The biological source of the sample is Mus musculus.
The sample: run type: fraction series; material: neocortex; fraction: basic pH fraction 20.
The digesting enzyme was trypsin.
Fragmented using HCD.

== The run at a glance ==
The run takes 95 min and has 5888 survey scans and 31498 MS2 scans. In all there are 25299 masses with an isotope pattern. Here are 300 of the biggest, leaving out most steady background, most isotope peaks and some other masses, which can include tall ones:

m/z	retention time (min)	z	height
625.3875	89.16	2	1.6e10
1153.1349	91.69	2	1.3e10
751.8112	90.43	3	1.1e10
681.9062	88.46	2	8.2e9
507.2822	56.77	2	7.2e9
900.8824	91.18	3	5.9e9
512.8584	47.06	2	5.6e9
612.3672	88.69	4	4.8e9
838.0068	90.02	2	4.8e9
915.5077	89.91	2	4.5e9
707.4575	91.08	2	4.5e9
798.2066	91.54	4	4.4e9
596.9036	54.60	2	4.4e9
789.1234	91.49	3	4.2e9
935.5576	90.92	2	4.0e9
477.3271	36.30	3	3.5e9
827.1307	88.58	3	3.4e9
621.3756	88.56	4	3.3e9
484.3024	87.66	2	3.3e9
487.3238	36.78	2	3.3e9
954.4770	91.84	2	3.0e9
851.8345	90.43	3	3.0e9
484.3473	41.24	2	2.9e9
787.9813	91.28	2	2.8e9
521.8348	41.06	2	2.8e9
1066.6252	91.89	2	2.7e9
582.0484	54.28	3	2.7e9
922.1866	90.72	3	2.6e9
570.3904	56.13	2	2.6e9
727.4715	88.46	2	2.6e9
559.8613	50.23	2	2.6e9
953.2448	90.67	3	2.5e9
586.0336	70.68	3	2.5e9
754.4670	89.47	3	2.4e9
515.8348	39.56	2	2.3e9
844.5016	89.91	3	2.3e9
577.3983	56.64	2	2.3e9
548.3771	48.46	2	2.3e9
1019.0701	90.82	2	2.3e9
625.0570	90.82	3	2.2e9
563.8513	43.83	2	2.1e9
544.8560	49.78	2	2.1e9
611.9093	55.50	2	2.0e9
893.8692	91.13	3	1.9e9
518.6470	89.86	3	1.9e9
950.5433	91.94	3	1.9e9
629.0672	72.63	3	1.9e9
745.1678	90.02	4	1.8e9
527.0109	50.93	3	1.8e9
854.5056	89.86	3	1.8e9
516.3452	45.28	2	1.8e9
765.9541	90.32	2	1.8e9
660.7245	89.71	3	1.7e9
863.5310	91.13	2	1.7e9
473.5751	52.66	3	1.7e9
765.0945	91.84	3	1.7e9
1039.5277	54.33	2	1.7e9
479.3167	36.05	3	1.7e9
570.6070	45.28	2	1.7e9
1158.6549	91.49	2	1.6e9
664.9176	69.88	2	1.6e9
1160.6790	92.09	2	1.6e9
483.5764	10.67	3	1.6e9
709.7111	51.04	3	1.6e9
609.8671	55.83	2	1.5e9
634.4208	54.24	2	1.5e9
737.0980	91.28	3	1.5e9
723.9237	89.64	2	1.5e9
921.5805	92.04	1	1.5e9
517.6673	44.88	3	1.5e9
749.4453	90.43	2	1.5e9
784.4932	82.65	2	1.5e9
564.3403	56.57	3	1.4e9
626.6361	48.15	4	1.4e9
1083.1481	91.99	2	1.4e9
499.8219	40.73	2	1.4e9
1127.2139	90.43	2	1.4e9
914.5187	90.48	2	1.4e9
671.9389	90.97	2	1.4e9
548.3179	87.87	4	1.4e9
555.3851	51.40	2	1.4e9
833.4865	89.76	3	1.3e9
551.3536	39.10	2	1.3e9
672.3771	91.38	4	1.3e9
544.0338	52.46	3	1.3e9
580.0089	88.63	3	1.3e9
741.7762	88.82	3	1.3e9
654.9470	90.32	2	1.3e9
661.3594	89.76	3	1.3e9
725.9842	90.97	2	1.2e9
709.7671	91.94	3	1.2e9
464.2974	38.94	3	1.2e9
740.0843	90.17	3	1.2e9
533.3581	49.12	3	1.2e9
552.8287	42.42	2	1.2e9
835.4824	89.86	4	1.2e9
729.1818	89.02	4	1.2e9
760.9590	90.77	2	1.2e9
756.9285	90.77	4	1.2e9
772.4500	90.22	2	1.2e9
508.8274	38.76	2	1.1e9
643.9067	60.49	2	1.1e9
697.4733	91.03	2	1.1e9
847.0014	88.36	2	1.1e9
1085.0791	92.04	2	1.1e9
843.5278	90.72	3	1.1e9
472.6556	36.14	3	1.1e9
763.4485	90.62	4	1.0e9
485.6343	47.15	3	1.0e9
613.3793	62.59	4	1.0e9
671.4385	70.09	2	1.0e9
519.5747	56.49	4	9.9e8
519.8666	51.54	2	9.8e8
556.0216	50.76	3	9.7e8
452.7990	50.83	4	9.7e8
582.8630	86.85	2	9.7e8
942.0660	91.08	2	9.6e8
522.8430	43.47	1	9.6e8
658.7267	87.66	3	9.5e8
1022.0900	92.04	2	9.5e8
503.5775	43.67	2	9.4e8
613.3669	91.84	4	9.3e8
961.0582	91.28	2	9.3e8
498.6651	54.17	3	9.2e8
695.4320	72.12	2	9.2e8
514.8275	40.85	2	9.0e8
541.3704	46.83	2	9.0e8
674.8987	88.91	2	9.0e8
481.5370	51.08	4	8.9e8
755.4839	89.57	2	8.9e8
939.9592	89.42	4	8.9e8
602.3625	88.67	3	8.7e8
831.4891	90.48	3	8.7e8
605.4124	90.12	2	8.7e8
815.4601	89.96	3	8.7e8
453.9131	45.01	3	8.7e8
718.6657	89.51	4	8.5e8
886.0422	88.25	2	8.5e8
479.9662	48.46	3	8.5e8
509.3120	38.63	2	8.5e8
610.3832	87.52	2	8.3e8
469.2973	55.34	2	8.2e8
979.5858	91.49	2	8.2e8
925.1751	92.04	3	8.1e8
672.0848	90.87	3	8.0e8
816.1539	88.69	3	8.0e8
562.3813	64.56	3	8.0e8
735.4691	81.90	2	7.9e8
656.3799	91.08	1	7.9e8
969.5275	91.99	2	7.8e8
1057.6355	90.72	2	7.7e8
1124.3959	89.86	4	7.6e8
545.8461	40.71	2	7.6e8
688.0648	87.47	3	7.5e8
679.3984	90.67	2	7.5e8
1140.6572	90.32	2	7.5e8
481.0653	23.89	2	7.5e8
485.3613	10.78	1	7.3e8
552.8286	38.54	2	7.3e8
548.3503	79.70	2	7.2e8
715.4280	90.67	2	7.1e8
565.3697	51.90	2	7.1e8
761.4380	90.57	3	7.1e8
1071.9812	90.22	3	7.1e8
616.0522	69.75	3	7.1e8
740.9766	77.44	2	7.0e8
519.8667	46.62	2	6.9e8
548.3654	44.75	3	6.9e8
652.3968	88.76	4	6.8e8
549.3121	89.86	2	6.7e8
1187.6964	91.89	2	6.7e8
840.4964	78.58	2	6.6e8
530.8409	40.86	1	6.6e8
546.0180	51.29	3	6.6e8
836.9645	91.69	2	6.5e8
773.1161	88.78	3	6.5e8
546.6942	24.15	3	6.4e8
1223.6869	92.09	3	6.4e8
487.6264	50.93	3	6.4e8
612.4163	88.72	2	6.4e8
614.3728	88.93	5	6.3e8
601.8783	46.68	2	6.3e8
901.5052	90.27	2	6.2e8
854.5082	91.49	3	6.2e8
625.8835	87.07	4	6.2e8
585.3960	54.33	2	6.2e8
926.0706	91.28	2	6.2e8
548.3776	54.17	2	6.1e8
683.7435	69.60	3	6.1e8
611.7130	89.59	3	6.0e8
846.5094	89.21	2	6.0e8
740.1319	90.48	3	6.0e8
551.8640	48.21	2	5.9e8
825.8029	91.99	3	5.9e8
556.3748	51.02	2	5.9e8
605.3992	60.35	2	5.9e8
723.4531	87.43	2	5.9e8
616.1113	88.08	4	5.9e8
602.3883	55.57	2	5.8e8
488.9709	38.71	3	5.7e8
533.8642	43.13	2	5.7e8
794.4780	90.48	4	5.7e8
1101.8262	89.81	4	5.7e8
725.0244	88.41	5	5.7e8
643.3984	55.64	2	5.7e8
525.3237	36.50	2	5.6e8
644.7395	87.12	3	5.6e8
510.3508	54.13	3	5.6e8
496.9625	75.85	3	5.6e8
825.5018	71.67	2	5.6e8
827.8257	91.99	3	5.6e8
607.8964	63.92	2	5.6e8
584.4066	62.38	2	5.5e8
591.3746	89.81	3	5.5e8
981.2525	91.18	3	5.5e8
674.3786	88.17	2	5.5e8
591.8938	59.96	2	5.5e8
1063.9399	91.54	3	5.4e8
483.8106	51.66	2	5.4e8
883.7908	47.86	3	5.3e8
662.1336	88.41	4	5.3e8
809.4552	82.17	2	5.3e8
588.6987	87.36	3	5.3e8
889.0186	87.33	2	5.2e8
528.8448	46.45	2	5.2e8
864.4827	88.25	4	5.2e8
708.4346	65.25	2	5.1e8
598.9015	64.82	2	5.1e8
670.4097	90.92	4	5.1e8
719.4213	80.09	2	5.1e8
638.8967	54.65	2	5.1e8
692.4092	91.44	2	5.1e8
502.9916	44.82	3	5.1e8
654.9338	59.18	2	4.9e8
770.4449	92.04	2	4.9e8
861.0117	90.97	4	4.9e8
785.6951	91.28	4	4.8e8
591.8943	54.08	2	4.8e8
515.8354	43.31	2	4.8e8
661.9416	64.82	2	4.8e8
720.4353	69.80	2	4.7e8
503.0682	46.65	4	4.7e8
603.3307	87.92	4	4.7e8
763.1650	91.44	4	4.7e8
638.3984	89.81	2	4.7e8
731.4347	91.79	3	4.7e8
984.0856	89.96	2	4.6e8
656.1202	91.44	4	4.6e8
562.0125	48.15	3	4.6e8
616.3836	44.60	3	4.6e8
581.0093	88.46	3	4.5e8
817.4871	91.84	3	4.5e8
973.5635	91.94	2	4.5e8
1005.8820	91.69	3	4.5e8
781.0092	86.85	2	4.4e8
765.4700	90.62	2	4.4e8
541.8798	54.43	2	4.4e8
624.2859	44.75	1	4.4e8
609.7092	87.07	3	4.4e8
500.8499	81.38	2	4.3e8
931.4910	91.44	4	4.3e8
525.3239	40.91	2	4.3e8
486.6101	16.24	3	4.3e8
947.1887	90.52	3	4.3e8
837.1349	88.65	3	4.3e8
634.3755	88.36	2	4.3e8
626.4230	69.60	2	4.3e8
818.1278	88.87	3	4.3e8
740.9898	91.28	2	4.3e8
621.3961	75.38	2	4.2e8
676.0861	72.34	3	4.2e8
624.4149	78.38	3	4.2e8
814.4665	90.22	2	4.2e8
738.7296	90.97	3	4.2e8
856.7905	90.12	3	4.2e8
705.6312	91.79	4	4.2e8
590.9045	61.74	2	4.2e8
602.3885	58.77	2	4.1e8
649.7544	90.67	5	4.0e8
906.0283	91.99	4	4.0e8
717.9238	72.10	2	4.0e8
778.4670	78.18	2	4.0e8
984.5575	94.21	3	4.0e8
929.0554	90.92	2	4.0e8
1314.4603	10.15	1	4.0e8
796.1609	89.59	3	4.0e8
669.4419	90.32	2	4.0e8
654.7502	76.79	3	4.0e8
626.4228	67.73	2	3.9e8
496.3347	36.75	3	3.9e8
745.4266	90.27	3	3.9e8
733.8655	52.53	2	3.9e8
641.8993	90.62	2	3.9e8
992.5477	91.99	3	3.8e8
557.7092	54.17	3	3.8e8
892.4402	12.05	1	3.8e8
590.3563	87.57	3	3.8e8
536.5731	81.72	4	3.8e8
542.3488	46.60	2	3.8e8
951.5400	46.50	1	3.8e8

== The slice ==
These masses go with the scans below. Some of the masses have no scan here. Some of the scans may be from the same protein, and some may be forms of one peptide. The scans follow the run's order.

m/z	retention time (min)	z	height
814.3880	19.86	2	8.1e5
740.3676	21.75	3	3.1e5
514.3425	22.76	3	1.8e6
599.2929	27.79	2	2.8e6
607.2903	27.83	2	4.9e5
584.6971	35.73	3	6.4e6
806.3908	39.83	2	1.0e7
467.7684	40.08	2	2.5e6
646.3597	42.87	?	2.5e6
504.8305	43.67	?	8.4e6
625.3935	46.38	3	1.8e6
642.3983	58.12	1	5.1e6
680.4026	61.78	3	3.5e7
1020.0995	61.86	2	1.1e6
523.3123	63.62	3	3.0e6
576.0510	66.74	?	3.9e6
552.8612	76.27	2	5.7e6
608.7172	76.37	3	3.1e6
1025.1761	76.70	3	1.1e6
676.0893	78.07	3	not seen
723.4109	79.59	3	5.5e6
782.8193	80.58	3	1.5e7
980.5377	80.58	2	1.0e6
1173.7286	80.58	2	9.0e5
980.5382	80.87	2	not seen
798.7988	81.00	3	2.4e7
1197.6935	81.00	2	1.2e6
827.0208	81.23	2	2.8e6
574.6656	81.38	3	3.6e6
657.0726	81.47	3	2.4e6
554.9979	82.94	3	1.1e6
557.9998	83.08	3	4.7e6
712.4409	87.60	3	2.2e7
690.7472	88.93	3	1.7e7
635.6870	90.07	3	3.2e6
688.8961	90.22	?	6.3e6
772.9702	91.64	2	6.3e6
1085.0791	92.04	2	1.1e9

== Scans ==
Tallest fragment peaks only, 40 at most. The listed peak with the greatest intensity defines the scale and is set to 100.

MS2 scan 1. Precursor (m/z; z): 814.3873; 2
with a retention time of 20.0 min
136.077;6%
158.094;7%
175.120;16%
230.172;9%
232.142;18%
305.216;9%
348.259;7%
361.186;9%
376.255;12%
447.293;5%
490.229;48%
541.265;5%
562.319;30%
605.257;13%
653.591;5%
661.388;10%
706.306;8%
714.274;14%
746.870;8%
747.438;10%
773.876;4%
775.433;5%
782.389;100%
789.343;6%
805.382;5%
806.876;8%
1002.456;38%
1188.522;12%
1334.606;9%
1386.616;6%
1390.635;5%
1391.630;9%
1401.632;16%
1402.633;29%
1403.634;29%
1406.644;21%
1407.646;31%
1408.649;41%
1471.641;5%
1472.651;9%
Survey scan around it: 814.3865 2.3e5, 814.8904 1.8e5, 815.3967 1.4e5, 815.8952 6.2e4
Plausible peptides:
  (+304.21)-AADVNM(+15.99)TDEEGR - firm, 99%
Peak labels: 158.09 (y1-NH3), 175.12 (y1), 232.14 (y2), 305.22 (whole tag), 348.26 (a1), 361.19 (y3), 376.26 (b1), 447.29 (b2), 490.23 (y4), 562.32 (b3), 605.26 (y5), 661.39 (b4), 706.31 (y6), 747.44 (a5), 775.43 (b5), 782.39 (parent-CH4SO^2+), 789.34 (y7-CH4SO), 805.38 (parent-H2O^2+), 1002.46 (y9-CH4SO), 1188.52 (y11-CH4SO)

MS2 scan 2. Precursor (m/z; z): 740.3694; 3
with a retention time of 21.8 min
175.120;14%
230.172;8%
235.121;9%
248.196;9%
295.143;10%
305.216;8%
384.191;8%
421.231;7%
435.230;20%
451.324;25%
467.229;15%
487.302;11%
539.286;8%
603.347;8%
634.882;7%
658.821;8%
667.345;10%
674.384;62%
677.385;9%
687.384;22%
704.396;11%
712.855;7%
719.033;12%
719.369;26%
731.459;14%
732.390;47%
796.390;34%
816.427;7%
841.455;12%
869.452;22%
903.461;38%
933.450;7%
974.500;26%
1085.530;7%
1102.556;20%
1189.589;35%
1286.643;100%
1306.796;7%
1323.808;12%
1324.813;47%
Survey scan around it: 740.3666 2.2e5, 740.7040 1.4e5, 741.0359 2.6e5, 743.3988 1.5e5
Plausible peptides:
  (+304.21)-M(+15.99)SQEHPSQASEAELAQR - firm, 99%
Peak labels: 175.12 (y1), 235.12 (internal HP), 305.22 (whole tag), 384.19 (internal PSQA), 467.23 (b5^2+), 487.30 (y4), 539.29 (b2), 603.35 (b3-CH4SO), 658.82 (b9^2+), 667.35 (b3), 687.38 (y6), 719.03 (parent-CH4SO^3+), 719.37 (parent-CH4SO^3+ 13C), 732.39 (b4-CH4SO), 796.39 (b4), 816.43 (y7), 869.45 (b5-CH4SO), 903.46 (y8), 933.45 (b5), 974.50 (y9), 1085.53 (y10-NH3), 1102.56 (y10), 1189.59 (y11), 1286.64 (y12)

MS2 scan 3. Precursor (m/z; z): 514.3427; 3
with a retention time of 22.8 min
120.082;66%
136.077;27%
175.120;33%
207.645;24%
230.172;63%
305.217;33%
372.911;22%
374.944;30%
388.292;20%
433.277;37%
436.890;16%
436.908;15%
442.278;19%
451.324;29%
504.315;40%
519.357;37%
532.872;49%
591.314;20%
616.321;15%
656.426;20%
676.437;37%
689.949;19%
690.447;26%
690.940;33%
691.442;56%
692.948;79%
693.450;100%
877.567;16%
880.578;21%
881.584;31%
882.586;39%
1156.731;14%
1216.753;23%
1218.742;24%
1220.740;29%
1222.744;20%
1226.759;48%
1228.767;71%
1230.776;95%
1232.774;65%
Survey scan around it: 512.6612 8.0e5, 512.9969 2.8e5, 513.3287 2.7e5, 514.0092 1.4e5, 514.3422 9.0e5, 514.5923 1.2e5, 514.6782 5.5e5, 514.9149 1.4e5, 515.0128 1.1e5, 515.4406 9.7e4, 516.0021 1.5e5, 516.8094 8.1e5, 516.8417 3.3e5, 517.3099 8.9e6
Plausible peptides:
  (+304.21)-GAAPGK(+304.21)K(+304.21) - good, 85%
Peak labels: 305.22 (whole tag), 433.28 (b2), 451.32 (y1), 504.32 (b3), 519.36 (y4^2+)

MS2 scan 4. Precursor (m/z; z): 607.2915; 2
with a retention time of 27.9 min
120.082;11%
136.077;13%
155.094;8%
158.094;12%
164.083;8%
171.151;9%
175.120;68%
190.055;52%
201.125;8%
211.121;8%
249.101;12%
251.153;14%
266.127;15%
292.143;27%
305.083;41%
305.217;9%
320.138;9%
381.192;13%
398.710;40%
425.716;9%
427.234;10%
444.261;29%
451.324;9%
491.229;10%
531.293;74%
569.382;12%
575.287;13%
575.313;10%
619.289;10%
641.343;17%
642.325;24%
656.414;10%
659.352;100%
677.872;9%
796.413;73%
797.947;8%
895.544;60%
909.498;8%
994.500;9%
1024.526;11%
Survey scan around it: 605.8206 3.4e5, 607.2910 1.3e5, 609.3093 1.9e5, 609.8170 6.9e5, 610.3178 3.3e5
Plausible peptides:
  (+42.01)-M(+15.99)DLHQSPTAR - firm, 99%
Peak labels: 158.09 (y1-NH3), 175.12 (y1), 190.06 (b1), 251.15 (internal LH), 266.13 (internal HQ), 305.08 (b2), 398.71 (y7^2+), 427.23 (y4-NH3), 444.26 (y4), 491.23 (b4-CH4SO), 531.29 (y5), 575.29 (parent-CH4SO^2+), 619.29 (b5-CH4SO), 641.34 (y6-H2O), 642.33 (y6-NH3), 659.35 (y6), 796.41 (y7), 909.50 (y8), 1024.53 (y9)

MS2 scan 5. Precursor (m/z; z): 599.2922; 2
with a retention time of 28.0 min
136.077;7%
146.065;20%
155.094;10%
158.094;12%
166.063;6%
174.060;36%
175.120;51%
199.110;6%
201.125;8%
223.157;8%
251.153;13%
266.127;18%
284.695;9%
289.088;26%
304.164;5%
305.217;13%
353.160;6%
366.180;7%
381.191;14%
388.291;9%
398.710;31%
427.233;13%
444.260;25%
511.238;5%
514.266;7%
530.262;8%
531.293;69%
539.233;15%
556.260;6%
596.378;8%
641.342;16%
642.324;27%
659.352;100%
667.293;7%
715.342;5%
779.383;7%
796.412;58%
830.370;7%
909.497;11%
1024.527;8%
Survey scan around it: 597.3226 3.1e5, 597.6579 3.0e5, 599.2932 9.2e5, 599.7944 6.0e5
Relative to scan 4, the neutral mass is about 16.00 Da lighter. Recurring here: scan 4's y1, y4, y5, y6, y7, y7^2+, y8 and y9. Shifted by that mass: that scan's b1 to 174.06, b2 to 289.09.
Plausible peptides:
  (+42.01)-MDLHQSPTAR - firm, 99%
Peak labels: 146.07 (a1), 158.09 (y1-NH3), 174.06 (b1), 175.12 (y1), 199.11 (internal PT), 223.16 (internal LH-CO), 251.15 (internal LH), 266.13 (internal HQ), 289.09 (b2), 353.16 (internal HQS), 366.18 (internal DLH), 398.71 (y7^2+), 427.23 (y4-NH3), 444.26 (y4), 511.24 (a4), 514.27 (y5-NH3), 531.29 (y5), 539.23 (b4), 641.34 (y6-H2O), 642.32 (y6-NH3), 659.35 (y6), 667.29 (b5), 779.38 (y7-NH3), 796.41 (y7), 909.50 (y8), 1024.53 (y9)

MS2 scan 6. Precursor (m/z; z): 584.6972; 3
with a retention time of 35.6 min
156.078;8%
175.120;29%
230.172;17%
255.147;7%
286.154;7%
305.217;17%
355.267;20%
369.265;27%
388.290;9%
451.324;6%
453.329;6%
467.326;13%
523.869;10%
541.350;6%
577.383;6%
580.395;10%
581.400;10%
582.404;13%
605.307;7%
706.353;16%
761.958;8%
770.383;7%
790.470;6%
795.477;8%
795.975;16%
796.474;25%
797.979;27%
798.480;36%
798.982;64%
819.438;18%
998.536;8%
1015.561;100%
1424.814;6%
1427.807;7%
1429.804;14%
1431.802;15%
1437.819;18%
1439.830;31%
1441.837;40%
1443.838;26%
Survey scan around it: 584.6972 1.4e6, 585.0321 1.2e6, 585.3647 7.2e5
Plausible peptides:
  (+304.21)-K(+304.21)PVLTSSQQR - firm, 99%
Peak labels: 175.12 (y1), 286.15 (y2-NH3), 305.22 (whole tag), 369.27 (b1^2+), 467.33 (b3^2+), 523.87 (b4^2+), 605.31 (y5), 706.35 (y6), 819.44 (y7), 998.54 (y9-NH3), 1015.56 (y9)

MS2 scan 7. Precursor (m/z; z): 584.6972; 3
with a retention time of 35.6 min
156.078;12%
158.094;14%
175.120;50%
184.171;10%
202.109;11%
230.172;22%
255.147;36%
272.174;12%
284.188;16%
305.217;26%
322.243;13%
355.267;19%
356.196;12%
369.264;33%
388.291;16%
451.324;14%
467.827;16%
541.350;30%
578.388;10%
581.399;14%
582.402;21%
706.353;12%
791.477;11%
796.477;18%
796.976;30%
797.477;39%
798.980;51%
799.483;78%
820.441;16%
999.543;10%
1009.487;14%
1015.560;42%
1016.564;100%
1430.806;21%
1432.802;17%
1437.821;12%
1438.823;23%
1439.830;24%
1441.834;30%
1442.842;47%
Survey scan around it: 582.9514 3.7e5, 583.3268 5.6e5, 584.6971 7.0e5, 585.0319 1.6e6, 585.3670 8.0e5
Same precursor as scan 6 and at about the same time. Shared peaks include scan 6's b1^2+, y1, y6 and y9.
Plausible peptides:
  (+304.21)-K(+304.21)PVLTSSQQR - good, 90%
Peak labels: 158.09 (y1-NH3), 175.12 (y1), 305.22 (whole tag), 369.26 (b1^2+), 706.35 (y6), 1015.56 (y9)

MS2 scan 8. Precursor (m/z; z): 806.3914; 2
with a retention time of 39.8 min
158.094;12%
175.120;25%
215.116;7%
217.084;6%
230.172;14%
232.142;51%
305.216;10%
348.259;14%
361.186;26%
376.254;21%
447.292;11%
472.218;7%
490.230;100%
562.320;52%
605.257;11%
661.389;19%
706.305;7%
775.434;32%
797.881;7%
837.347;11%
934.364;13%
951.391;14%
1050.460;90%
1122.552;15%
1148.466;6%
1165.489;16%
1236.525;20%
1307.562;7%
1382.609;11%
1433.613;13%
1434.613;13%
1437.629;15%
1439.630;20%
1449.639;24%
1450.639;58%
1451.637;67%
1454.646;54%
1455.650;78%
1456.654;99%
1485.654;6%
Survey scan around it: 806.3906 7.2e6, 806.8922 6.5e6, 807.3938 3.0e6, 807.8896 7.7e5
Against scan 1, the neutral mass is about 15.99 Da lighter. The peaks in common include scan 1's b4, b5, y1, y2, y3, y4, y5 and y6.
Plausible peptides:
  (+304.21)-AADVNMTDEEGR - firm, 99%
Peak labels: 158.09 (y1-NH3), 175.12 (y1), 215.12 (y2-NH3), 217.08 (internal TD), 232.14 (y2), 305.22 (whole tag), 348.26 (a1), 361.19 (y3), 376.25 (b1), 447.29 (b2), 472.22 (y4-H2O), 490.23 (y4), 562.32 (b3), 605.26 (y5), 661.39 (b4), 706.31 (y6), 775.43 (b5), 797.88 (parent-NH3^2+), 837.35 (y7), 934.36 (y8-NH3), 951.39 (y8), 1050.46 (y9), 1122.55 (b8), 1148.47 (y10-NH3), 1165.49 (y10), 1236.53 (y11)

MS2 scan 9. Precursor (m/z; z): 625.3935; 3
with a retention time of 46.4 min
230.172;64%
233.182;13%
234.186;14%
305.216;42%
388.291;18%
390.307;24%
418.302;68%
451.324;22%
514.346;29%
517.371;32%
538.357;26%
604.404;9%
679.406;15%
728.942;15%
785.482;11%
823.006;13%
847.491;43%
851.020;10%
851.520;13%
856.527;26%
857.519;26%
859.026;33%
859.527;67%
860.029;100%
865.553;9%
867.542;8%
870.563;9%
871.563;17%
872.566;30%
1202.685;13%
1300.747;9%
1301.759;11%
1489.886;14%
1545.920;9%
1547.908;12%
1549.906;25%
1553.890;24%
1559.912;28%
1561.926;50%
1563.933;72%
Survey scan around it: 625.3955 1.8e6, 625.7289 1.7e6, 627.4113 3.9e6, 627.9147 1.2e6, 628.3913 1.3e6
Plausible peptides:
  (+304.21)-LVSQDGK(+304.21)SK(+304.21) - firm, 99%
Peak labels: 305.22 (whole tag), 390.31 (a1), 418.30 (b1), 451.32 (y1), 514.35 (y4^2+), 517.37 (b2), 538.36 (y2), 604.40 (b3), 679.41 (y7^2+), 728.94 (y8^2+), 847.49 (b5)

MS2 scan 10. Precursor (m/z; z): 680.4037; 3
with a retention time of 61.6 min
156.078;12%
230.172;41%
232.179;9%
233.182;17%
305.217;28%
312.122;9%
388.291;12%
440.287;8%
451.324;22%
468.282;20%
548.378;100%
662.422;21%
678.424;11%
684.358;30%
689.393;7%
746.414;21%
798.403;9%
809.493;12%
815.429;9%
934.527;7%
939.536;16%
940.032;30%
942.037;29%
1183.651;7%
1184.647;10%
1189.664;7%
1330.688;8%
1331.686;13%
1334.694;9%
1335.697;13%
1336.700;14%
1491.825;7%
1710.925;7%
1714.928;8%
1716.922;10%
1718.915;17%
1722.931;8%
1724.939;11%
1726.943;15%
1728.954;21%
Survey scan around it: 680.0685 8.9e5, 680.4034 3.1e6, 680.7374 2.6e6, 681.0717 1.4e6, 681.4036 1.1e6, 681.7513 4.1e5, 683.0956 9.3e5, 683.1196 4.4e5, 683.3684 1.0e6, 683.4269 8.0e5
Plausible peptides:
  (+304.21)-YTDNK(+304.21)FNPK(+304.21) - firm, 99%
Peak labels: 305.22 (whole tag), 440.29 (a1), 451.32 (y1), 468.28 (b1), 548.38 (y2), 662.42 (y3), 678.42 (y6^2+), 684.36 (b3), 689.39 (b6^2+), 746.41 (b7^2+), 798.40 (b4), 809.49 (y4), 1491.83 (b7)

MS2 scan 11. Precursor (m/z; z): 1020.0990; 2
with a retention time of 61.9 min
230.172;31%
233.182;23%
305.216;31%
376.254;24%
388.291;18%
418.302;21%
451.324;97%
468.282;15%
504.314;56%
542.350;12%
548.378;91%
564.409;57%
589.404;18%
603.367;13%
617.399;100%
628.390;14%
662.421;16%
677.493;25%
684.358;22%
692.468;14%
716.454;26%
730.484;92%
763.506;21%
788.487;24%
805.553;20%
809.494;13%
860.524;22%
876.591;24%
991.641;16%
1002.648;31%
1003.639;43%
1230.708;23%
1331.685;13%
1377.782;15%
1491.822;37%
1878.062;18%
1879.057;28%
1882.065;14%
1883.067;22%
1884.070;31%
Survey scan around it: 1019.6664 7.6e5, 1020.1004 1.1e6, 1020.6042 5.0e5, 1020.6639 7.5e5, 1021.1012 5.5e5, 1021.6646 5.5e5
Same neutral mass as scan 10, at another charge and at about the same time. Shared peaks include that scan's b1, b3, b7, y1, y2, y3 and y4.
Plausible peptides:
  (+304.21)-YTDNK(+304.21)FNPK(+304.21) - firm, 99%
Peak labels: 305.22 (whole tag), 451.32 (y1), 468.28 (b1), 548.38 (y2), 662.42 (y3), 684.36 (b3), 809.49 (y4), 1230.71 (b5), 1377.78 (b6), 1491.82 (b7)

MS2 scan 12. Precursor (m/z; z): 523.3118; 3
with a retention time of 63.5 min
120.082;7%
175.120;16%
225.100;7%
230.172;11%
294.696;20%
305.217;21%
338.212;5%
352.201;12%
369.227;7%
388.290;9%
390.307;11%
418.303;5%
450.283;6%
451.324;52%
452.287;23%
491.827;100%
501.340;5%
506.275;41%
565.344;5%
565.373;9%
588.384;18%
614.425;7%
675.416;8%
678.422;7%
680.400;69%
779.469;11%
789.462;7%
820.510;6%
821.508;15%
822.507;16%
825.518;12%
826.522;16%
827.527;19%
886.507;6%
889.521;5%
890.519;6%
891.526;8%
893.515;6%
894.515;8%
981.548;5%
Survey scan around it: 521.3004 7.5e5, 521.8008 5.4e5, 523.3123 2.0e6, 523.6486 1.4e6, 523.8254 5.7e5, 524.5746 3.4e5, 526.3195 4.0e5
Plausible peptides:
  (+304.21)-FLDVNSHK(+304.21) - firm, 99%
Peak labels: 120.08 (F immonium), 294.70 (y2^2+), 305.22 (whole tag), 338.21 (y3^2+), 451.32 (y1), 452.29 (b1), 565.37 (b2), 588.38 (y2), 675.42 (y3), 680.40 (b3), 779.47 (b4), 789.46 (y4), 893.52 (b5)

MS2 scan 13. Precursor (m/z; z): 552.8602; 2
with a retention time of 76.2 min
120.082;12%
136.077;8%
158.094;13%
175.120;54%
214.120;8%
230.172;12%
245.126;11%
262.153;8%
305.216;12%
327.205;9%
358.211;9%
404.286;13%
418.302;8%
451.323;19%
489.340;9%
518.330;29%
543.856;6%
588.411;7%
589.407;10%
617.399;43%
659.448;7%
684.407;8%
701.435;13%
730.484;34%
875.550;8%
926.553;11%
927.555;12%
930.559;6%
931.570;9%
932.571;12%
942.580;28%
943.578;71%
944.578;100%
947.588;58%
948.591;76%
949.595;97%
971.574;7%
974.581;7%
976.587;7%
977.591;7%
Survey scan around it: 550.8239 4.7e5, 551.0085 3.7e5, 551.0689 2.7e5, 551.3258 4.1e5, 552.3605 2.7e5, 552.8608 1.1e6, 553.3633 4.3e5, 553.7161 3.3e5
Plausible peptides:
  (+304.21)-VNVLLSR - firm, 99%
Peak labels: 158.09 (y1-NH3), 175.12 (y1), 245.13 (y2-NH3), 262.15 (y2), 305.22 (whole tag), 327.21 (internal NVL), 358.21 (y3-NH3), 404.29 (b1), 518.33 (b2), 543.86 (parent-H2O^2+), 589.41 (a3), 617.40 (b3), 684.41 (y6-NH3), 701.44 (y6), 730.48 (b4)

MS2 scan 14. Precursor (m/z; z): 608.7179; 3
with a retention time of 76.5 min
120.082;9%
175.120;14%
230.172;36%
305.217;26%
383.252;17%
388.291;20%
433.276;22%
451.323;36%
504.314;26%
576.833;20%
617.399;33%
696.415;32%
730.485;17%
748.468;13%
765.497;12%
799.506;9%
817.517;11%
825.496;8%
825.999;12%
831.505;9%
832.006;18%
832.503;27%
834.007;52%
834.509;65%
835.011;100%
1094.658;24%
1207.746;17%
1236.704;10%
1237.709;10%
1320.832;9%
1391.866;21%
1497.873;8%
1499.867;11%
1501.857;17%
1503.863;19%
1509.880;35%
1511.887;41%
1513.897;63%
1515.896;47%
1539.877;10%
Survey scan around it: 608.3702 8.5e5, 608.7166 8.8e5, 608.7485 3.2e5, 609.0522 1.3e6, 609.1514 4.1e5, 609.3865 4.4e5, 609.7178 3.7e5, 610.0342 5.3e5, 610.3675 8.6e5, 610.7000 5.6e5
Plausible peptides:
  (+304.21)-QALLSLEGTRK(+304.21) - firm, 99%
Peak labels: 305.22 (whole tag), 383.25 (y4^2+), 433.28 (b1), 451.32 (y1), 504.31 (b2), 617.40 (b3), 730.49 (b4), 748.47 (y4-NH3), 765.50 (y4), 799.51 (b5-H2O), 817.52 (b5), 1094.66 (y7), 1207.75 (y8), 1320.83 (y9), 1391.87 (y10)

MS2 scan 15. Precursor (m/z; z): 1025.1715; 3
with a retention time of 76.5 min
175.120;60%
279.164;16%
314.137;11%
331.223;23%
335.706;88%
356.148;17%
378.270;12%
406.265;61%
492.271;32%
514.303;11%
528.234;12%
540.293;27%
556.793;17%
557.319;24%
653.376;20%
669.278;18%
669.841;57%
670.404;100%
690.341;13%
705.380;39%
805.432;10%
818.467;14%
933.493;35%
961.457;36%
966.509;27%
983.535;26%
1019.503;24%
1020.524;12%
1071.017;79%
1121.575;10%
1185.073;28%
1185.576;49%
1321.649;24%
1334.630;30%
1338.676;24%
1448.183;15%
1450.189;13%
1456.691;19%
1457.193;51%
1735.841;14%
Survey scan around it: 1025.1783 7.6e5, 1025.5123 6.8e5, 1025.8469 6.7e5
Plausible peptides:
  (+304.21)-TPSDLDSTGNSLNEPEEPTDIPERR - good, 90%
Peak labels: 175.12 (y1), 279.16 (y4^2+), 314.14 (internal PTD), 331.22 (y2), 335.71 (y5^2+), 356.15 (internal EPE), 378.27 (a1), 406.27 (b1), 492.27 (y8^2+), 528.23 (internal PSDLD), 540.29 (y4-NH3), 556.79 (y9^2+), 557.32 (y4), 653.38 (y5-NH3), 669.28 (internal PEEPTD), 669.84 (y11^2+), 670.40 (y5), 705.38 (b4), 818.47 (b5), 933.49 (b6), 966.51 (y8-NH3), 983.54 (y8), 1019.50 (parent-NH3^3+), 1020.52 (b7), 1071.02 (y19^2+), 1121.58 (b8), 1185.07 (y21^2+), 1185.58 (y21^2+ 13C), 1321.65 (y11-NH3), 1334.63 (y24^2+), 1338.68 (y11), 1735.84 (b14)

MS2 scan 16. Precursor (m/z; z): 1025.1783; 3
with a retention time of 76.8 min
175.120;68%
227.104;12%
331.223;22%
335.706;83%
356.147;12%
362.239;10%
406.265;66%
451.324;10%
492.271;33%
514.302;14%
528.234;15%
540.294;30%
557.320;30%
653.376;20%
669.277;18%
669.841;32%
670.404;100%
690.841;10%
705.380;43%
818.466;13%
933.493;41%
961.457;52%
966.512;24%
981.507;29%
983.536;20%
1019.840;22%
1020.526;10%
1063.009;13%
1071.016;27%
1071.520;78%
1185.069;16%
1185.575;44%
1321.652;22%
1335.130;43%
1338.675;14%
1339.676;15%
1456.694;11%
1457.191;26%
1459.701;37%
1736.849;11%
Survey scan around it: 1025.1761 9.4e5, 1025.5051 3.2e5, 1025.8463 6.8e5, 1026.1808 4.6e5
The same precursor as scan 15 and at about the same time. The peaks in common include that scan's y5, y5^2+, y8, y8^2+, y11, y11^2+, y19^2+ and y21^2+.
Plausible peptides:
  (+304.21)-TPSDLDSTGNSLNEPEEPTDIPERR - good, 90%
Peak labels: 175.12 (y1), 227.10 (internal EP), 331.22 (y2), 335.71 (y5^2+), 356.15 (internal EPE), 406.27 (b1), 492.27 (y8^2+), 528.23 (internal PSDLD), 540.29 (y4-NH3), 557.32 (y4), 653.38 (y5-NH3), 669.28 (internal PEEPTD), 669.84 (y11^2+), 670.40 (y5), 705.38 (b4), 818.47 (b5), 933.49 (b6), 966.51 (y8-NH3), 983.54 (y8), 1020.53 (b7), 1071.02 (y19^2+), 1185.07 (y21^2+), 1185.58 (y21^2+ 13C), 1321.65 (y11-NH3), 1338.68 (y11), 1339.68 (y11 13C)

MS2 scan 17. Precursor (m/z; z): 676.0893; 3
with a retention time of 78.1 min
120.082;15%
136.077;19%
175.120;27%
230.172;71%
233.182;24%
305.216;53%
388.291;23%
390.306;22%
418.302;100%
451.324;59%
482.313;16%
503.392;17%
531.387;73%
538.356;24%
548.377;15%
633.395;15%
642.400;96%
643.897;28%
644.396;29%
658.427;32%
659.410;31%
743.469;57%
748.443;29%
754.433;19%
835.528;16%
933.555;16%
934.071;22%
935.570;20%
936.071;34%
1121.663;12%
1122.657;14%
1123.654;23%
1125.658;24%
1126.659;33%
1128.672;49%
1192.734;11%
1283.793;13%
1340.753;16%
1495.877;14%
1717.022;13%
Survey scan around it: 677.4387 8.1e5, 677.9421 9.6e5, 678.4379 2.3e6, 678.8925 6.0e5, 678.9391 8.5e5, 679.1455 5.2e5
Plausible peptides:
  (+304.21)-LIPDPK(+304.21)SESK(+304.21) - good, 95%
Peak labels: 305.22 (whole tag), 390.31 (a1), 418.30 (b1), 451.32 (y1), 503.39 (a2), 531.39 (b2), 538.36 (y2), 633.40 (y6-H2O^2+), 642.40 (y6^2+), 743.47 (b4), 748.44 (y8^2+), 754.43 (y4), 1283.79 (y6), 1495.88 (y8)

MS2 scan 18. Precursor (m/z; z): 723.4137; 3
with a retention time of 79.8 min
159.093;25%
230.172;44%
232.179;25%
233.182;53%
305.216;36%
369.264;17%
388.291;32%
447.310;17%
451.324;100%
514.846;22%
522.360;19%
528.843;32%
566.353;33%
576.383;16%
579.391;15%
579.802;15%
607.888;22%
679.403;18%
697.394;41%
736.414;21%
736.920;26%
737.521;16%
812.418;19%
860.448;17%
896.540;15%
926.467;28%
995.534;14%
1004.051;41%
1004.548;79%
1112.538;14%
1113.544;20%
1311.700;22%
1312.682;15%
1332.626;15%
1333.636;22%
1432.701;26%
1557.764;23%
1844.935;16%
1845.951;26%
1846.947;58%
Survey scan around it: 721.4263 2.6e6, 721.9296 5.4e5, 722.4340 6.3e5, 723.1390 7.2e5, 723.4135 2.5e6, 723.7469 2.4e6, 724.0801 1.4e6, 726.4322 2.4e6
Plausible peptides:
  (+304.21)-K(+304.21)VGYWNDMDK(+304.21) - firm, 99%
Peak labels: 159.09 (W immonium), 305.22 (whole tag), 369.26 (b1^2+), 447.31 (b3^2+), 451.32 (y1), 528.84 (b4^2+), 566.35 (y2), 697.39 (y3), 736.41 (b7^2+), 736.92 (b7^2+ 13C), 737.52 (b1), 812.42 (y4), 926.47 (y5), 1112.54 (y6), 1113.54 (y6 13C), 1332.63 (y8), 1333.64 (y8 13C)

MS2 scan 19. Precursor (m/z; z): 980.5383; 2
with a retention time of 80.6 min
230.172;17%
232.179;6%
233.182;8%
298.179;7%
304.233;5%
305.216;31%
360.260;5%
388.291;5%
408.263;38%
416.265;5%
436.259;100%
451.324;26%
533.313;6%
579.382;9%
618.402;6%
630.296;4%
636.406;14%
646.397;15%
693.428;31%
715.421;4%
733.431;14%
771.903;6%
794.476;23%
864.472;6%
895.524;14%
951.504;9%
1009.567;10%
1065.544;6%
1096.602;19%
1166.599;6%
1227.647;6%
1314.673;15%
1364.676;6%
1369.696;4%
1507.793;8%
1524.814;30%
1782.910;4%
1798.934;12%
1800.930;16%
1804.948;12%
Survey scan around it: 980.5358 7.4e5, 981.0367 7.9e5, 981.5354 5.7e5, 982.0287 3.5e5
Plausible peptides:
  (+304.21)-MPLSMSNTTGGQK(+304.21) - firm, 99%
Peak labels: 298.18 (internal PLS), 305.22 (whole tag), 408.26 (a1), 436.26 (b1), 451.32 (y1), 533.31 (b2), 579.38 (y2), 618.40 (a3), 630.30 (internal PLSMSN), 636.41 (y3), 646.40 (b3), 693.43 (y4), 715.42 (b4-H2O), 733.43 (b4), 794.48 (y5), 864.47 (b5), 895.52 (y6), 951.50 (b6), 1009.57 (y7), 1065.54 (b7), 1096.60 (y8), 1166.60 (b8), 1227.65 (y9), 1314.67 (y10), 1507.79 (y12-NH3), 1524.81 (y12)

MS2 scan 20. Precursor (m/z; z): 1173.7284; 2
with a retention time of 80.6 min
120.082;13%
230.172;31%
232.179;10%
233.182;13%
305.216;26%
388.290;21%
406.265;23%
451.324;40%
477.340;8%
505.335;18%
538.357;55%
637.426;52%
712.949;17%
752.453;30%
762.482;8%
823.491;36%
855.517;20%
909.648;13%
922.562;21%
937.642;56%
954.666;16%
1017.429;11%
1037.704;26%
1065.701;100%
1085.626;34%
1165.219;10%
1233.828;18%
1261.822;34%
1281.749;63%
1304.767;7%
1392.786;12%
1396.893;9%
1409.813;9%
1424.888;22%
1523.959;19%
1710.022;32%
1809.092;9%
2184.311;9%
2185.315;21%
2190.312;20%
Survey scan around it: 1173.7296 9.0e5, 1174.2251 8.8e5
Plausible peptides:
  (+304.21)-TVK(+304.21)QPVYVADVSK(+304.21) - firm, 99%
Peak labels: 305.22 (whole tag), 406.27 (b1), 451.32 (y1), 477.34 (a2), 505.34 (b2), 538.36 (y2), 637.43 (y3), 712.95 (b7^2+), 752.45 (y4), 762.48 (b8^2+), 823.49 (y5), 855.52 (b10^2+), 909.65 (a3), 922.56 (y6), 937.64 (b3), 1037.70 (a4), 1065.70 (b4), 1085.63 (y7), 1165.22 (parent-NH3^2+), 1233.83 (a6), 1261.82 (b6), 1281.75 (y9), 1392.79 (y10-NH3), 1396.89 (a7), 1409.81 (y10), 1424.89 (b7), 1523.96 (b8), 1710.02 (b10), 1809.09 (b11)

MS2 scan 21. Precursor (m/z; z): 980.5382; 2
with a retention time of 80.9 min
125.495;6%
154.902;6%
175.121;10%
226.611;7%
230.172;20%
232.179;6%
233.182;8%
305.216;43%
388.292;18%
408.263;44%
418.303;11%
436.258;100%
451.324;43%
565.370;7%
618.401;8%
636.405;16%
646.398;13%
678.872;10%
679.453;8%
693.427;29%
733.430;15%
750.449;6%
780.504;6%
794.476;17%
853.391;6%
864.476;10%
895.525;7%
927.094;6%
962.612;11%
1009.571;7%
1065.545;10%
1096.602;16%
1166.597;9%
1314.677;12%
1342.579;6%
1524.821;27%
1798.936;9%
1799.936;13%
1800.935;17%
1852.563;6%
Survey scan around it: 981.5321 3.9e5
Same precursor as scan 19 and at about the same time. Shared peaks include scan 19's y3, y4, y5, y6, y7, y8, y10 and y12.
Plausible peptides:
  (+304.21)-MPLSMSNTTGGQK(+304.21) - firm, 99%
Peak labels: 305.22 (whole tag), 408.26 (a1), 436.26 (b1), 451.32 (y1), 618.40 (a3), 636.41 (y3), 646.40 (b3), 693.43 (y4), 733.43 (b4), 794.48 (y5), 864.48 (b5), 895.53 (y6), 1009.57 (y7), 1065.55 (b7), 1096.60 (y8), 1166.60 (b8), 1314.68 (y10), 1524.82 (y12)

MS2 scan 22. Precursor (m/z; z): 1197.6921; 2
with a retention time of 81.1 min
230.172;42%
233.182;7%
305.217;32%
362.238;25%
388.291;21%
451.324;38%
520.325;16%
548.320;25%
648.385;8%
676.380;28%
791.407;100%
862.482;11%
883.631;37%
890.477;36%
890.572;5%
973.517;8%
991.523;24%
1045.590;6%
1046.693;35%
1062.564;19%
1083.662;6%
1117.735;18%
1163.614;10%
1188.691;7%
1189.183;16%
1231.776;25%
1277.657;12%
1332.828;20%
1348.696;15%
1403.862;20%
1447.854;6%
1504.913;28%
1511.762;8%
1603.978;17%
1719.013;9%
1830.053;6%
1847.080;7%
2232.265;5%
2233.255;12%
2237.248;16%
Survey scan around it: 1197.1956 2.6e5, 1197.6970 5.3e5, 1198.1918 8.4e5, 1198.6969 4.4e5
Plausible peptides:
  (+304.21)-GWQDVTATNAYK(+304.21)K(+304.21) - firm, 99%
Peak labels: 305.22 (whole tag), 362.24 (b1), 451.32 (y1), 520.33 (a2), 548.32 (b2), 648.39 (a3), 676.38 (b3), 791.41 (b4), 862.48 (a5), 883.63 (y2), 890.48 (b5), 973.52 (b6-H2O), 991.52 (b6), 1046.69 (y3), 1062.56 (b7), 1117.74 (y4), 1163.61 (b8), 1188.69 (parent-H2O^2+), 1189.18 (parent-NH3^2+), 1231.78 (y5), 1277.66 (b9), 1332.83 (y6), 1348.70 (b10), 1403.86 (y7), 1504.91 (y8), 1511.76 (b11), 1603.98 (y9), 1719.01 (y10), 1830.05 (y11-NH3), 1847.08 (y11)

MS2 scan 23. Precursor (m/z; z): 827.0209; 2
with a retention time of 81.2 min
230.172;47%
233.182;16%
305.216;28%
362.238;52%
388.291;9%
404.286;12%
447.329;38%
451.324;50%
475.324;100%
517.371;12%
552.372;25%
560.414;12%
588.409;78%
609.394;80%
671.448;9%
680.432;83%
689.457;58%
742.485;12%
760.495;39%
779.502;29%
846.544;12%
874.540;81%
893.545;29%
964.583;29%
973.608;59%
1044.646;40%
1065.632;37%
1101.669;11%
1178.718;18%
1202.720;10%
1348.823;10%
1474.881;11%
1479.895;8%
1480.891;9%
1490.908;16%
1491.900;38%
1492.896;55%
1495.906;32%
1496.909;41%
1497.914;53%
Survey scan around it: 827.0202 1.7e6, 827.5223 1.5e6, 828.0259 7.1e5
Plausible peptides:
  (+304.21)-GIITANVAGTK(+304.21) - firm, 99%
Peak labels: 305.22 (whole tag), 362.24 (b1), 447.33 (a2), 451.32 (y1), 475.32 (b2), 552.37 (y2), 560.41 (a3), 588.41 (b3), 609.39 (y3), 671.45 (b4-H2O), 680.43 (y4), 689.46 (b4), 742.49 (b5-H2O), 760.50 (b5), 779.50 (y5), 846.54 (a6), 874.54 (b6), 893.55 (y6), 964.58 (y7), 973.61 (b7), 1044.65 (b8), 1065.63 (y8), 1101.67 (b9), 1178.72 (y9), 1202.72 (b10)

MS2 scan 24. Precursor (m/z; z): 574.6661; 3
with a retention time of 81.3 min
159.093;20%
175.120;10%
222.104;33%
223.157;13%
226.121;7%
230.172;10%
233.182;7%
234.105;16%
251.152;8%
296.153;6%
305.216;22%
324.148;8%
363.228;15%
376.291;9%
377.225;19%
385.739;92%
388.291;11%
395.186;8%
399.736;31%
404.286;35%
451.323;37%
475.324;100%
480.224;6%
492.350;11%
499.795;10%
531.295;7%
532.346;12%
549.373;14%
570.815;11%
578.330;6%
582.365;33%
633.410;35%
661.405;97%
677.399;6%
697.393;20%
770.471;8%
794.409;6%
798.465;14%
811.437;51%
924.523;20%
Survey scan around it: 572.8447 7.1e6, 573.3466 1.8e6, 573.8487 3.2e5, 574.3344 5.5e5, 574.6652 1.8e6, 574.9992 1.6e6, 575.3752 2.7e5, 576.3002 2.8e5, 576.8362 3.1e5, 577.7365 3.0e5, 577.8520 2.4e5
Plausible peptides:
  (+304.21)-VAWHINDMK(+304.21) - firm, 99%
Peak labels: 159.09 (W immonium), 223.16 (internal HI-CO), 251.15 (internal HI), 296.15 (internal WH-CO), 305.22 (whole tag), 324.15 (internal WH), 376.29 (a1), 395.19 (internal AWH), 399.74 (b4^2+), 404.29 (b1), 451.32 (y1), 475.32 (b2), 480.22 (internal HIND), 531.30 (y6^2+), 570.82 (b7^2+), 582.37 (y2), 633.41 (a3), 661.41 (b3), 697.39 (y3), 770.47 (a4), 794.41 (y4-NH3), 798.47 (b4), 811.44 (y4), 924.52 (y5)

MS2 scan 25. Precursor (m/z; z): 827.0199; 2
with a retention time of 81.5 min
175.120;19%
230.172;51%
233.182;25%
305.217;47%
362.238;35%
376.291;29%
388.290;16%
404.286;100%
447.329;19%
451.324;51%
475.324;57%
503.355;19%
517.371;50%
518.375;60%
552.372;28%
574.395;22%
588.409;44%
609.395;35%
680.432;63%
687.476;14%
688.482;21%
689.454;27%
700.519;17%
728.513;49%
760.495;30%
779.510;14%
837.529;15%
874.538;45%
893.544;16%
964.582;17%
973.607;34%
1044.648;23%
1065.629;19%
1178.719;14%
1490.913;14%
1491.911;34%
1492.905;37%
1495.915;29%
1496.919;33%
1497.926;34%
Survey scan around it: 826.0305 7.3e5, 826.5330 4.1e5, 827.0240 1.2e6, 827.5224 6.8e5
Same precursor as scan 23 and at about the same time. The peaks in common include scan 23's y1, y2, y3, y4, y6, y7, y8 and y9.
Plausible peptides:
  (+304.21)-GIITANVAGTK(+304.21) - firm, 99%
Peak labels: 305.22 (whole tag), 362.24 (b1), 447.33 (a2), 451.32 (y1), 475.32 (b2), 552.37 (y2), 588.41 (b3), 609.40 (y3), 680.43 (y4), 689.45 (b4), 760.50 (b5), 874.54 (b6), 893.54 (y6), 964.58 (y7), 973.61 (b7), 1044.65 (b8), 1065.63 (y8), 1178.72 (y9)

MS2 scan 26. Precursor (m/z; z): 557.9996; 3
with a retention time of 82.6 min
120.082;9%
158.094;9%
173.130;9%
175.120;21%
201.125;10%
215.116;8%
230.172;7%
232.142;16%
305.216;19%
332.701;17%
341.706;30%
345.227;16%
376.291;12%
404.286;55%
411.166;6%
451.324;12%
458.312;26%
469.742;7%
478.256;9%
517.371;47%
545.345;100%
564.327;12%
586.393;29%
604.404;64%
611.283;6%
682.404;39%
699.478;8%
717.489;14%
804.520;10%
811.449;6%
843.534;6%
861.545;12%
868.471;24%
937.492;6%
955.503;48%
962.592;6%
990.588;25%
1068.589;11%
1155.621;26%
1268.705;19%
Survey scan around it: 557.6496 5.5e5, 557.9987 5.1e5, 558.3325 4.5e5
Plausible peptides:
  (+304.21)-VISLSGEHSIIGR - firm, 99%
Peak labels: 158.09 (y1-NH3), 173.13 (internal IS-CO), 175.12 (y1), 201.13 (internal IS), 215.12 (y2-NH3), 232.14 (y2), 305.22 (whole tag), 332.70 (y6-H2O^2+), 341.71 (y6^2+), 345.23 (y3), 376.29 (a1), 404.29 (b1), 411.17 (internal SGEH), 458.31 (y4), 469.74 (y9-NH3^2+), 478.26 (y9^2+), 517.37 (b2), 545.35 (y5), 564.33 (b8^2+), 586.39 (b3-H2O), 604.40 (b3), 682.40 (y6), 699.48 (b4-H2O), 717.49 (b4), 804.52 (b5), 811.45 (y7), 843.53 (b6-H2O), 861.55 (b6), 868.47 (y8), 937.49 (y9-H2O), 955.50 (y9), 962.59 (a7), 990.59 (b7), 1068.59 (y10), 1155.62 (y11), 1268.71 (y12)

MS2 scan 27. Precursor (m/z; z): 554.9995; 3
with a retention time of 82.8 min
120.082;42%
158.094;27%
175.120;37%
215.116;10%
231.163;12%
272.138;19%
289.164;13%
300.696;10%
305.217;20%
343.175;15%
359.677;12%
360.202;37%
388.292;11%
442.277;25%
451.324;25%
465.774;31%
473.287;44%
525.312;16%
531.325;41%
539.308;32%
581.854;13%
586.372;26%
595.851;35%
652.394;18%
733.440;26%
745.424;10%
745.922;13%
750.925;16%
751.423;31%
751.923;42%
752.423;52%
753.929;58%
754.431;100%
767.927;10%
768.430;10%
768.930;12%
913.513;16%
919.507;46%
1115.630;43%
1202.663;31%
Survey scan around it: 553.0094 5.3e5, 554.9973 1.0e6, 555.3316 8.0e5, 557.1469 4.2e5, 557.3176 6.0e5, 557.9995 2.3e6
Plausible peptides:
  (+304.21)-RSPVGEFLLAGGR - firm, 99%
Peak labels: 120.08 (F immonium), 158.09 (y1-NH3), 175.12 (y1), 215.12 (y2-NH3), 231.16 (b1^2+), 272.14 (y3-NH3), 289.16 (y3), 305.22 (whole tag), 343.18 (y4-NH3), 360.20 (y4), 465.77 (b6^2+), 473.29 (y5), 531.33 (b2-NH3), 539.31 (b7^2+), 586.37 (y6), 595.85 (b8^2+), 652.39 (b9^2+), 733.44 (y7), 913.51 (b6-NH3), 919.51 (y9), 1115.63 (y11), 1202.66 (y12)

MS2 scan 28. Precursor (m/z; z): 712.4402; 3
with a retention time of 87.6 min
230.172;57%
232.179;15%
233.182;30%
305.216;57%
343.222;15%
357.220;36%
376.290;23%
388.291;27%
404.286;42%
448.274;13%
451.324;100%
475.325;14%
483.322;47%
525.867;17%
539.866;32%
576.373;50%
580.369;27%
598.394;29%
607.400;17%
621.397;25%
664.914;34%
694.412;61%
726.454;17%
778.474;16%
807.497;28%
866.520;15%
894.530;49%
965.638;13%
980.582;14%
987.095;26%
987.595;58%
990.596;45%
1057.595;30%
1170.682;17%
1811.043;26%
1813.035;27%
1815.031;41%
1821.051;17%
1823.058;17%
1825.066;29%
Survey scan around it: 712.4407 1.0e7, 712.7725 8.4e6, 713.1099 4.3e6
Plausible peptides:
  (+304.21)-VK(+304.21)ELYSLNEK(+304.21) - firm, 99%
Peak labels: 305.22 (whole tag), 376.29 (a1), 404.29 (b1), 451.32 (y1), 483.32 (b3^2+), 539.87 (b4^2+), 580.37 (y2), 621.40 (b5^2+), 664.91 (b6^2+), 694.41 (y3), 778.47 (b8^2+), 807.50 (y4), 866.52 (y9^2+), 894.53 (y5), 965.64 (b3), 1057.60 (y6), 1170.68 (y7)

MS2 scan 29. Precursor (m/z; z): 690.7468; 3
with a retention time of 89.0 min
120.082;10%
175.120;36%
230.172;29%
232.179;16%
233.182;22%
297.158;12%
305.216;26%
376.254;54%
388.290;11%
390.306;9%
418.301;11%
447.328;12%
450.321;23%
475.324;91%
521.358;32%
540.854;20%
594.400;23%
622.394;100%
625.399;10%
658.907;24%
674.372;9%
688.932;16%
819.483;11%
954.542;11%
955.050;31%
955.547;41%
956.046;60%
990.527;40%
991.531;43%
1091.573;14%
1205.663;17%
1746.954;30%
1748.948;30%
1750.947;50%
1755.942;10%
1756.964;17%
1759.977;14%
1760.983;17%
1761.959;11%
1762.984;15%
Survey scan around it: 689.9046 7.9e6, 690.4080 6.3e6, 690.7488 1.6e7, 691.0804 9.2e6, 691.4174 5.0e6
Plausible peptides:
  (+304.21)-EK(+304.21)LTPAQLQFMR - good, 90%
Peak labels: 120.08 (F immonium), 175.12 (y1), 305.22 (whole tag), 540.85 (b4^2+), 688.93 (b7^2+), 990.53 (y8), 991.53 (y8 13C), 1091.57 (y9)

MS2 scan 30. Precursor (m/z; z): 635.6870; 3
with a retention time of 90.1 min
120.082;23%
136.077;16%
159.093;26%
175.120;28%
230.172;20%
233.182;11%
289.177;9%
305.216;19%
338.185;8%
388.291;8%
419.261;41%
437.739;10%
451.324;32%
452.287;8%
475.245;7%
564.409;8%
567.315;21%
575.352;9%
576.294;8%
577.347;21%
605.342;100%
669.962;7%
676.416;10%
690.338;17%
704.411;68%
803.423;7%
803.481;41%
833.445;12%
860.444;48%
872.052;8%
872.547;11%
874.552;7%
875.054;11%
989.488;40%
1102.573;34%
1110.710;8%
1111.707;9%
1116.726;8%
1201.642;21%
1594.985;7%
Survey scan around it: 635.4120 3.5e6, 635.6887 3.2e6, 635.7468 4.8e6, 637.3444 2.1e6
Plausible peptides:
  (+304.21)-NWVVLEGLNTHYR - firm, 99%
Peak labels: 136.08 (Y immonium), 159.09 (W immonium), 175.12 (y1), 305.22 (whole tag), 338.19 (y2), 419.26 (b1), 475.25 (y3), 576.29 (y4), 577.35 (a2), 605.34 (b2), 676.42 (a3), 690.34 (y5), 704.41 (b3), 803.42 (y6), 803.48 (b4), 860.44 (y7), 989.49 (y8), 1102.57 (y9), 1201.64 (y10)

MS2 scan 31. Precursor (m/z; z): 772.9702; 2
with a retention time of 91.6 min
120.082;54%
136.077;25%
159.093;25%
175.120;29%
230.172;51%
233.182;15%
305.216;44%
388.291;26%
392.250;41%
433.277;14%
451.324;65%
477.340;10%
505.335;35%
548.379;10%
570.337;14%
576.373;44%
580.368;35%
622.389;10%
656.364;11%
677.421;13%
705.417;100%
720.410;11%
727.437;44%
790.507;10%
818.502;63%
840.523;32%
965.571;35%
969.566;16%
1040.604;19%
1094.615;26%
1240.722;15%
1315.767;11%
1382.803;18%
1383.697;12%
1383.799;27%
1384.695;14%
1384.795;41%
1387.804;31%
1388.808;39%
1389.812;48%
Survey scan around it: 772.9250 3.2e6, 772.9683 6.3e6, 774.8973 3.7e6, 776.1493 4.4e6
Plausible peptides:
  (+304.21)-SLAELFEK(+304.21) - firm, 99%
Peak labels: 120.08 (F immonium), 305.22 (whole tag), 392.25 (b1), 451.32 (y1), 477.34 (a2), 505.34 (b2), 548.38 (a3), 576.37 (b3), 580.37 (y2), 677.42 (a4), 705.42 (b4), 727.44 (y3), 790.51 (a5), 818.50 (b5), 840.52 (y4), 965.57 (b6), 969.57 (y5), 1040.60 (y6), 1094.62 (b7)

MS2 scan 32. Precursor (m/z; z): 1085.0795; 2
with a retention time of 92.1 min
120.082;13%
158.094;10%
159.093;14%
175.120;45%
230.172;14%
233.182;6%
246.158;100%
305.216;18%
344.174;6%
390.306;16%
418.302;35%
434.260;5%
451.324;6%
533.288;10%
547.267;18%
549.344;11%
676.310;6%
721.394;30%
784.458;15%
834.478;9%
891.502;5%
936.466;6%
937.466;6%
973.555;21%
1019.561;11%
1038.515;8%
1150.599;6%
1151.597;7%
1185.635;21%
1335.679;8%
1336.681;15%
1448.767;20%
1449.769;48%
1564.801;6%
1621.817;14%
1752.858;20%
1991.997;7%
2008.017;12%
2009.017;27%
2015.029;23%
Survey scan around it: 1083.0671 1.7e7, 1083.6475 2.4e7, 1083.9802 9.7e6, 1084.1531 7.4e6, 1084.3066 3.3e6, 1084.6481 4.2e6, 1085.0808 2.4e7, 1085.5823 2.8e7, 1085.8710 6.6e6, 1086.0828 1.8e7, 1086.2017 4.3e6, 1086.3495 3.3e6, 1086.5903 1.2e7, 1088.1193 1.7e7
Plausible peptides:
  (+304.21)-LMGDLGQLTFLEWDAR - firm, 99%
Peak labels: 120.08 (F immonium), 158.09 (y1-NH3), 159.09 (W immonium), 175.12 (y1), 246.16 (y2), 305.22 (whole tag), 390.31 (a1), 418.30 (b1), 547.27 (y4), 549.34 (b2), 676.31 (y5), 721.39 (b4), 834.48 (b5), 891.50 (b6), 936.47 (y7), 937.47 (y7 13C), 1019.56 (b7), 1150.60 (y9), 1151.60 (y9 13C), 1335.68 (y11), 1448.77 (y12)

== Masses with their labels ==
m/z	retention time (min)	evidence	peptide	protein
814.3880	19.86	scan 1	(+304.21)-AADVNM(+15.99)TDEEGR	Acbd6
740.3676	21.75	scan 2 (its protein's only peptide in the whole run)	(+304.21)-M(+15.99)SQEHPSQASEAELAQR	Lyst (rests on one peptide)
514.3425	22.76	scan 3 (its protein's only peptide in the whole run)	(+304.21)-GAAPGK(+304.21)K(+304.21)	Morf4l1 (rests on one peptide)
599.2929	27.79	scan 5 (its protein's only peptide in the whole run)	(+42.01)-MDLHQSPTAR	Slc24a2 (rests on one peptide)
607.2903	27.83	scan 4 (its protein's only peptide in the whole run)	(+42.01)-M(+15.99)DLHQSPTAR	Slc24a2 (rests on one peptide)
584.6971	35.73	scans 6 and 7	(+304.21)-K(+304.21)PVLTSSQQR	Btbd8
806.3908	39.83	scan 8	(+304.21)-AADVNMTDEEGR	Acbd6
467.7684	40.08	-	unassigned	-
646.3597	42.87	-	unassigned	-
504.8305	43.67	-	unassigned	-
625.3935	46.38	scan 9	(+304.21)-LVSQDGK(+304.21)SK(+304.21)	Ncl
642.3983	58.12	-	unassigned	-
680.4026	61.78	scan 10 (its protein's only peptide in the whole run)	(+304.21)-YTDNK(+304.21)FNPK(+304.21)	Rab27b (rests on one peptide)
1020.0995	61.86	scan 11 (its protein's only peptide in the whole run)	(+304.21)-YTDNK(+304.21)FNPK(+304.21)	Rab27b (rests on one peptide)
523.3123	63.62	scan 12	(+304.21)-FLDVNSHK(+304.21)	Tubgcp5
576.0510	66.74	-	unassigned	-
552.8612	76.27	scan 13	(+304.21)-VNVLLSR	Dlc1
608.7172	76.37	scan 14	(+304.21)-QALLSLEGTRK(+304.21)	Cspg4
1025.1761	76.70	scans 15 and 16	(+304.21)-TPSDLDSTGNSLNEPEEPTDIPERR	Dlc1
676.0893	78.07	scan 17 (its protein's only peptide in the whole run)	(+304.21)-LIPDPK(+304.21)SESK(+304.21)	Prkcb (or a close relative) (rests on one peptide)
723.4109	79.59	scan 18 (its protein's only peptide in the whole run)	(+304.21)-K(+304.21)VGYWNDMDK(+304.21)	Gria4 (rests on one peptide)
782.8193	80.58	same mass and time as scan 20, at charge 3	(+304.21)-TVK(+304.21)QPVYVADVSK(+304.21)	Ndufa9
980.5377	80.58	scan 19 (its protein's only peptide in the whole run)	(+304.21)-MPLSMSNTTGGQK(+304.21)	Usp29 (rests on one peptide)
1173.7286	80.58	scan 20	(+304.21)-TVK(+304.21)QPVYVADVSK(+304.21)	Ndufa9
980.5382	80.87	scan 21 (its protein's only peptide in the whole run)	(+304.21)-MPLSMSNTTGGQK(+304.21)	Usp29 (rests on one peptide)
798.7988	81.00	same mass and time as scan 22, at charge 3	(+304.21)-GWQDVTATNAYK(+304.21)K(+304.21)	Tpd52
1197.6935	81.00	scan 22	(+304.21)-GWQDVTATNAYK(+304.21)K(+304.21)	Tpd52
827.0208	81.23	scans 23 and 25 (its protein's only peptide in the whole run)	(+304.21)-GIITANVAGTK(+304.21)	Ttll7 (rests on one peptide)
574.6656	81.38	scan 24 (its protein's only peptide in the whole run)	(+304.21)-VAWHINDMK(+304.21)	Plekhg1 (rests on one peptide)
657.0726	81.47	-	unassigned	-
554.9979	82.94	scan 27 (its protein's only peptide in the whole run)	(+304.21)-RSPVGEFLLAGGR	Tsc2 (rests on one peptide)
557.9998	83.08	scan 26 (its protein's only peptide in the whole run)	(+304.21)-VISLSGEHSIIGR	Sod1 (rests on one peptide)
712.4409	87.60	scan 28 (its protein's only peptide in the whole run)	(+304.21)-VK(+304.21)ELYSLNEK(+304.21)	Mcur1 (rests on one peptide)
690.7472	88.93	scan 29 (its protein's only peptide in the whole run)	(+304.21)-EK(+304.21)LTPAQLQFMR	Coa3 (rests on one peptide)
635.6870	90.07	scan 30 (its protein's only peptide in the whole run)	(+304.21)-NWVVLEGLNTHYR	Mrpl24 (rests on one peptide)
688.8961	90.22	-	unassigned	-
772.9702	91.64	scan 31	(+304.21)-SLAELFEK(+304.21)	Acbd6
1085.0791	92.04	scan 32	(+304.21)-LMGDLGQLTFLEWDAR	Ndufa9

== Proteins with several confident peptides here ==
- Scans 1, 8 and 31: 2 peptides of Acyl-CoA-binding domain-containing protein 6 (Acbd6, Q9D061). These scans cover residues 41-48 and 182-193 of its 282 residues.
- Scans 13, 15 and 16: 2 peptides of Rho GTPase-activating protein 7 (Dlc1, Q9R0Z9). These scans cover residues 524-548 and 1025-1031 of its 1092 residues.
- Scans 20 and 32: 2 peptides of NADH dehydrogenase [ubiquinone] 1 alpha subcomplex subunit 9, mitochondrial (Ndufa9, Q9DC69). These scans cover residues 96-111 and 235-247 of its 377 residues.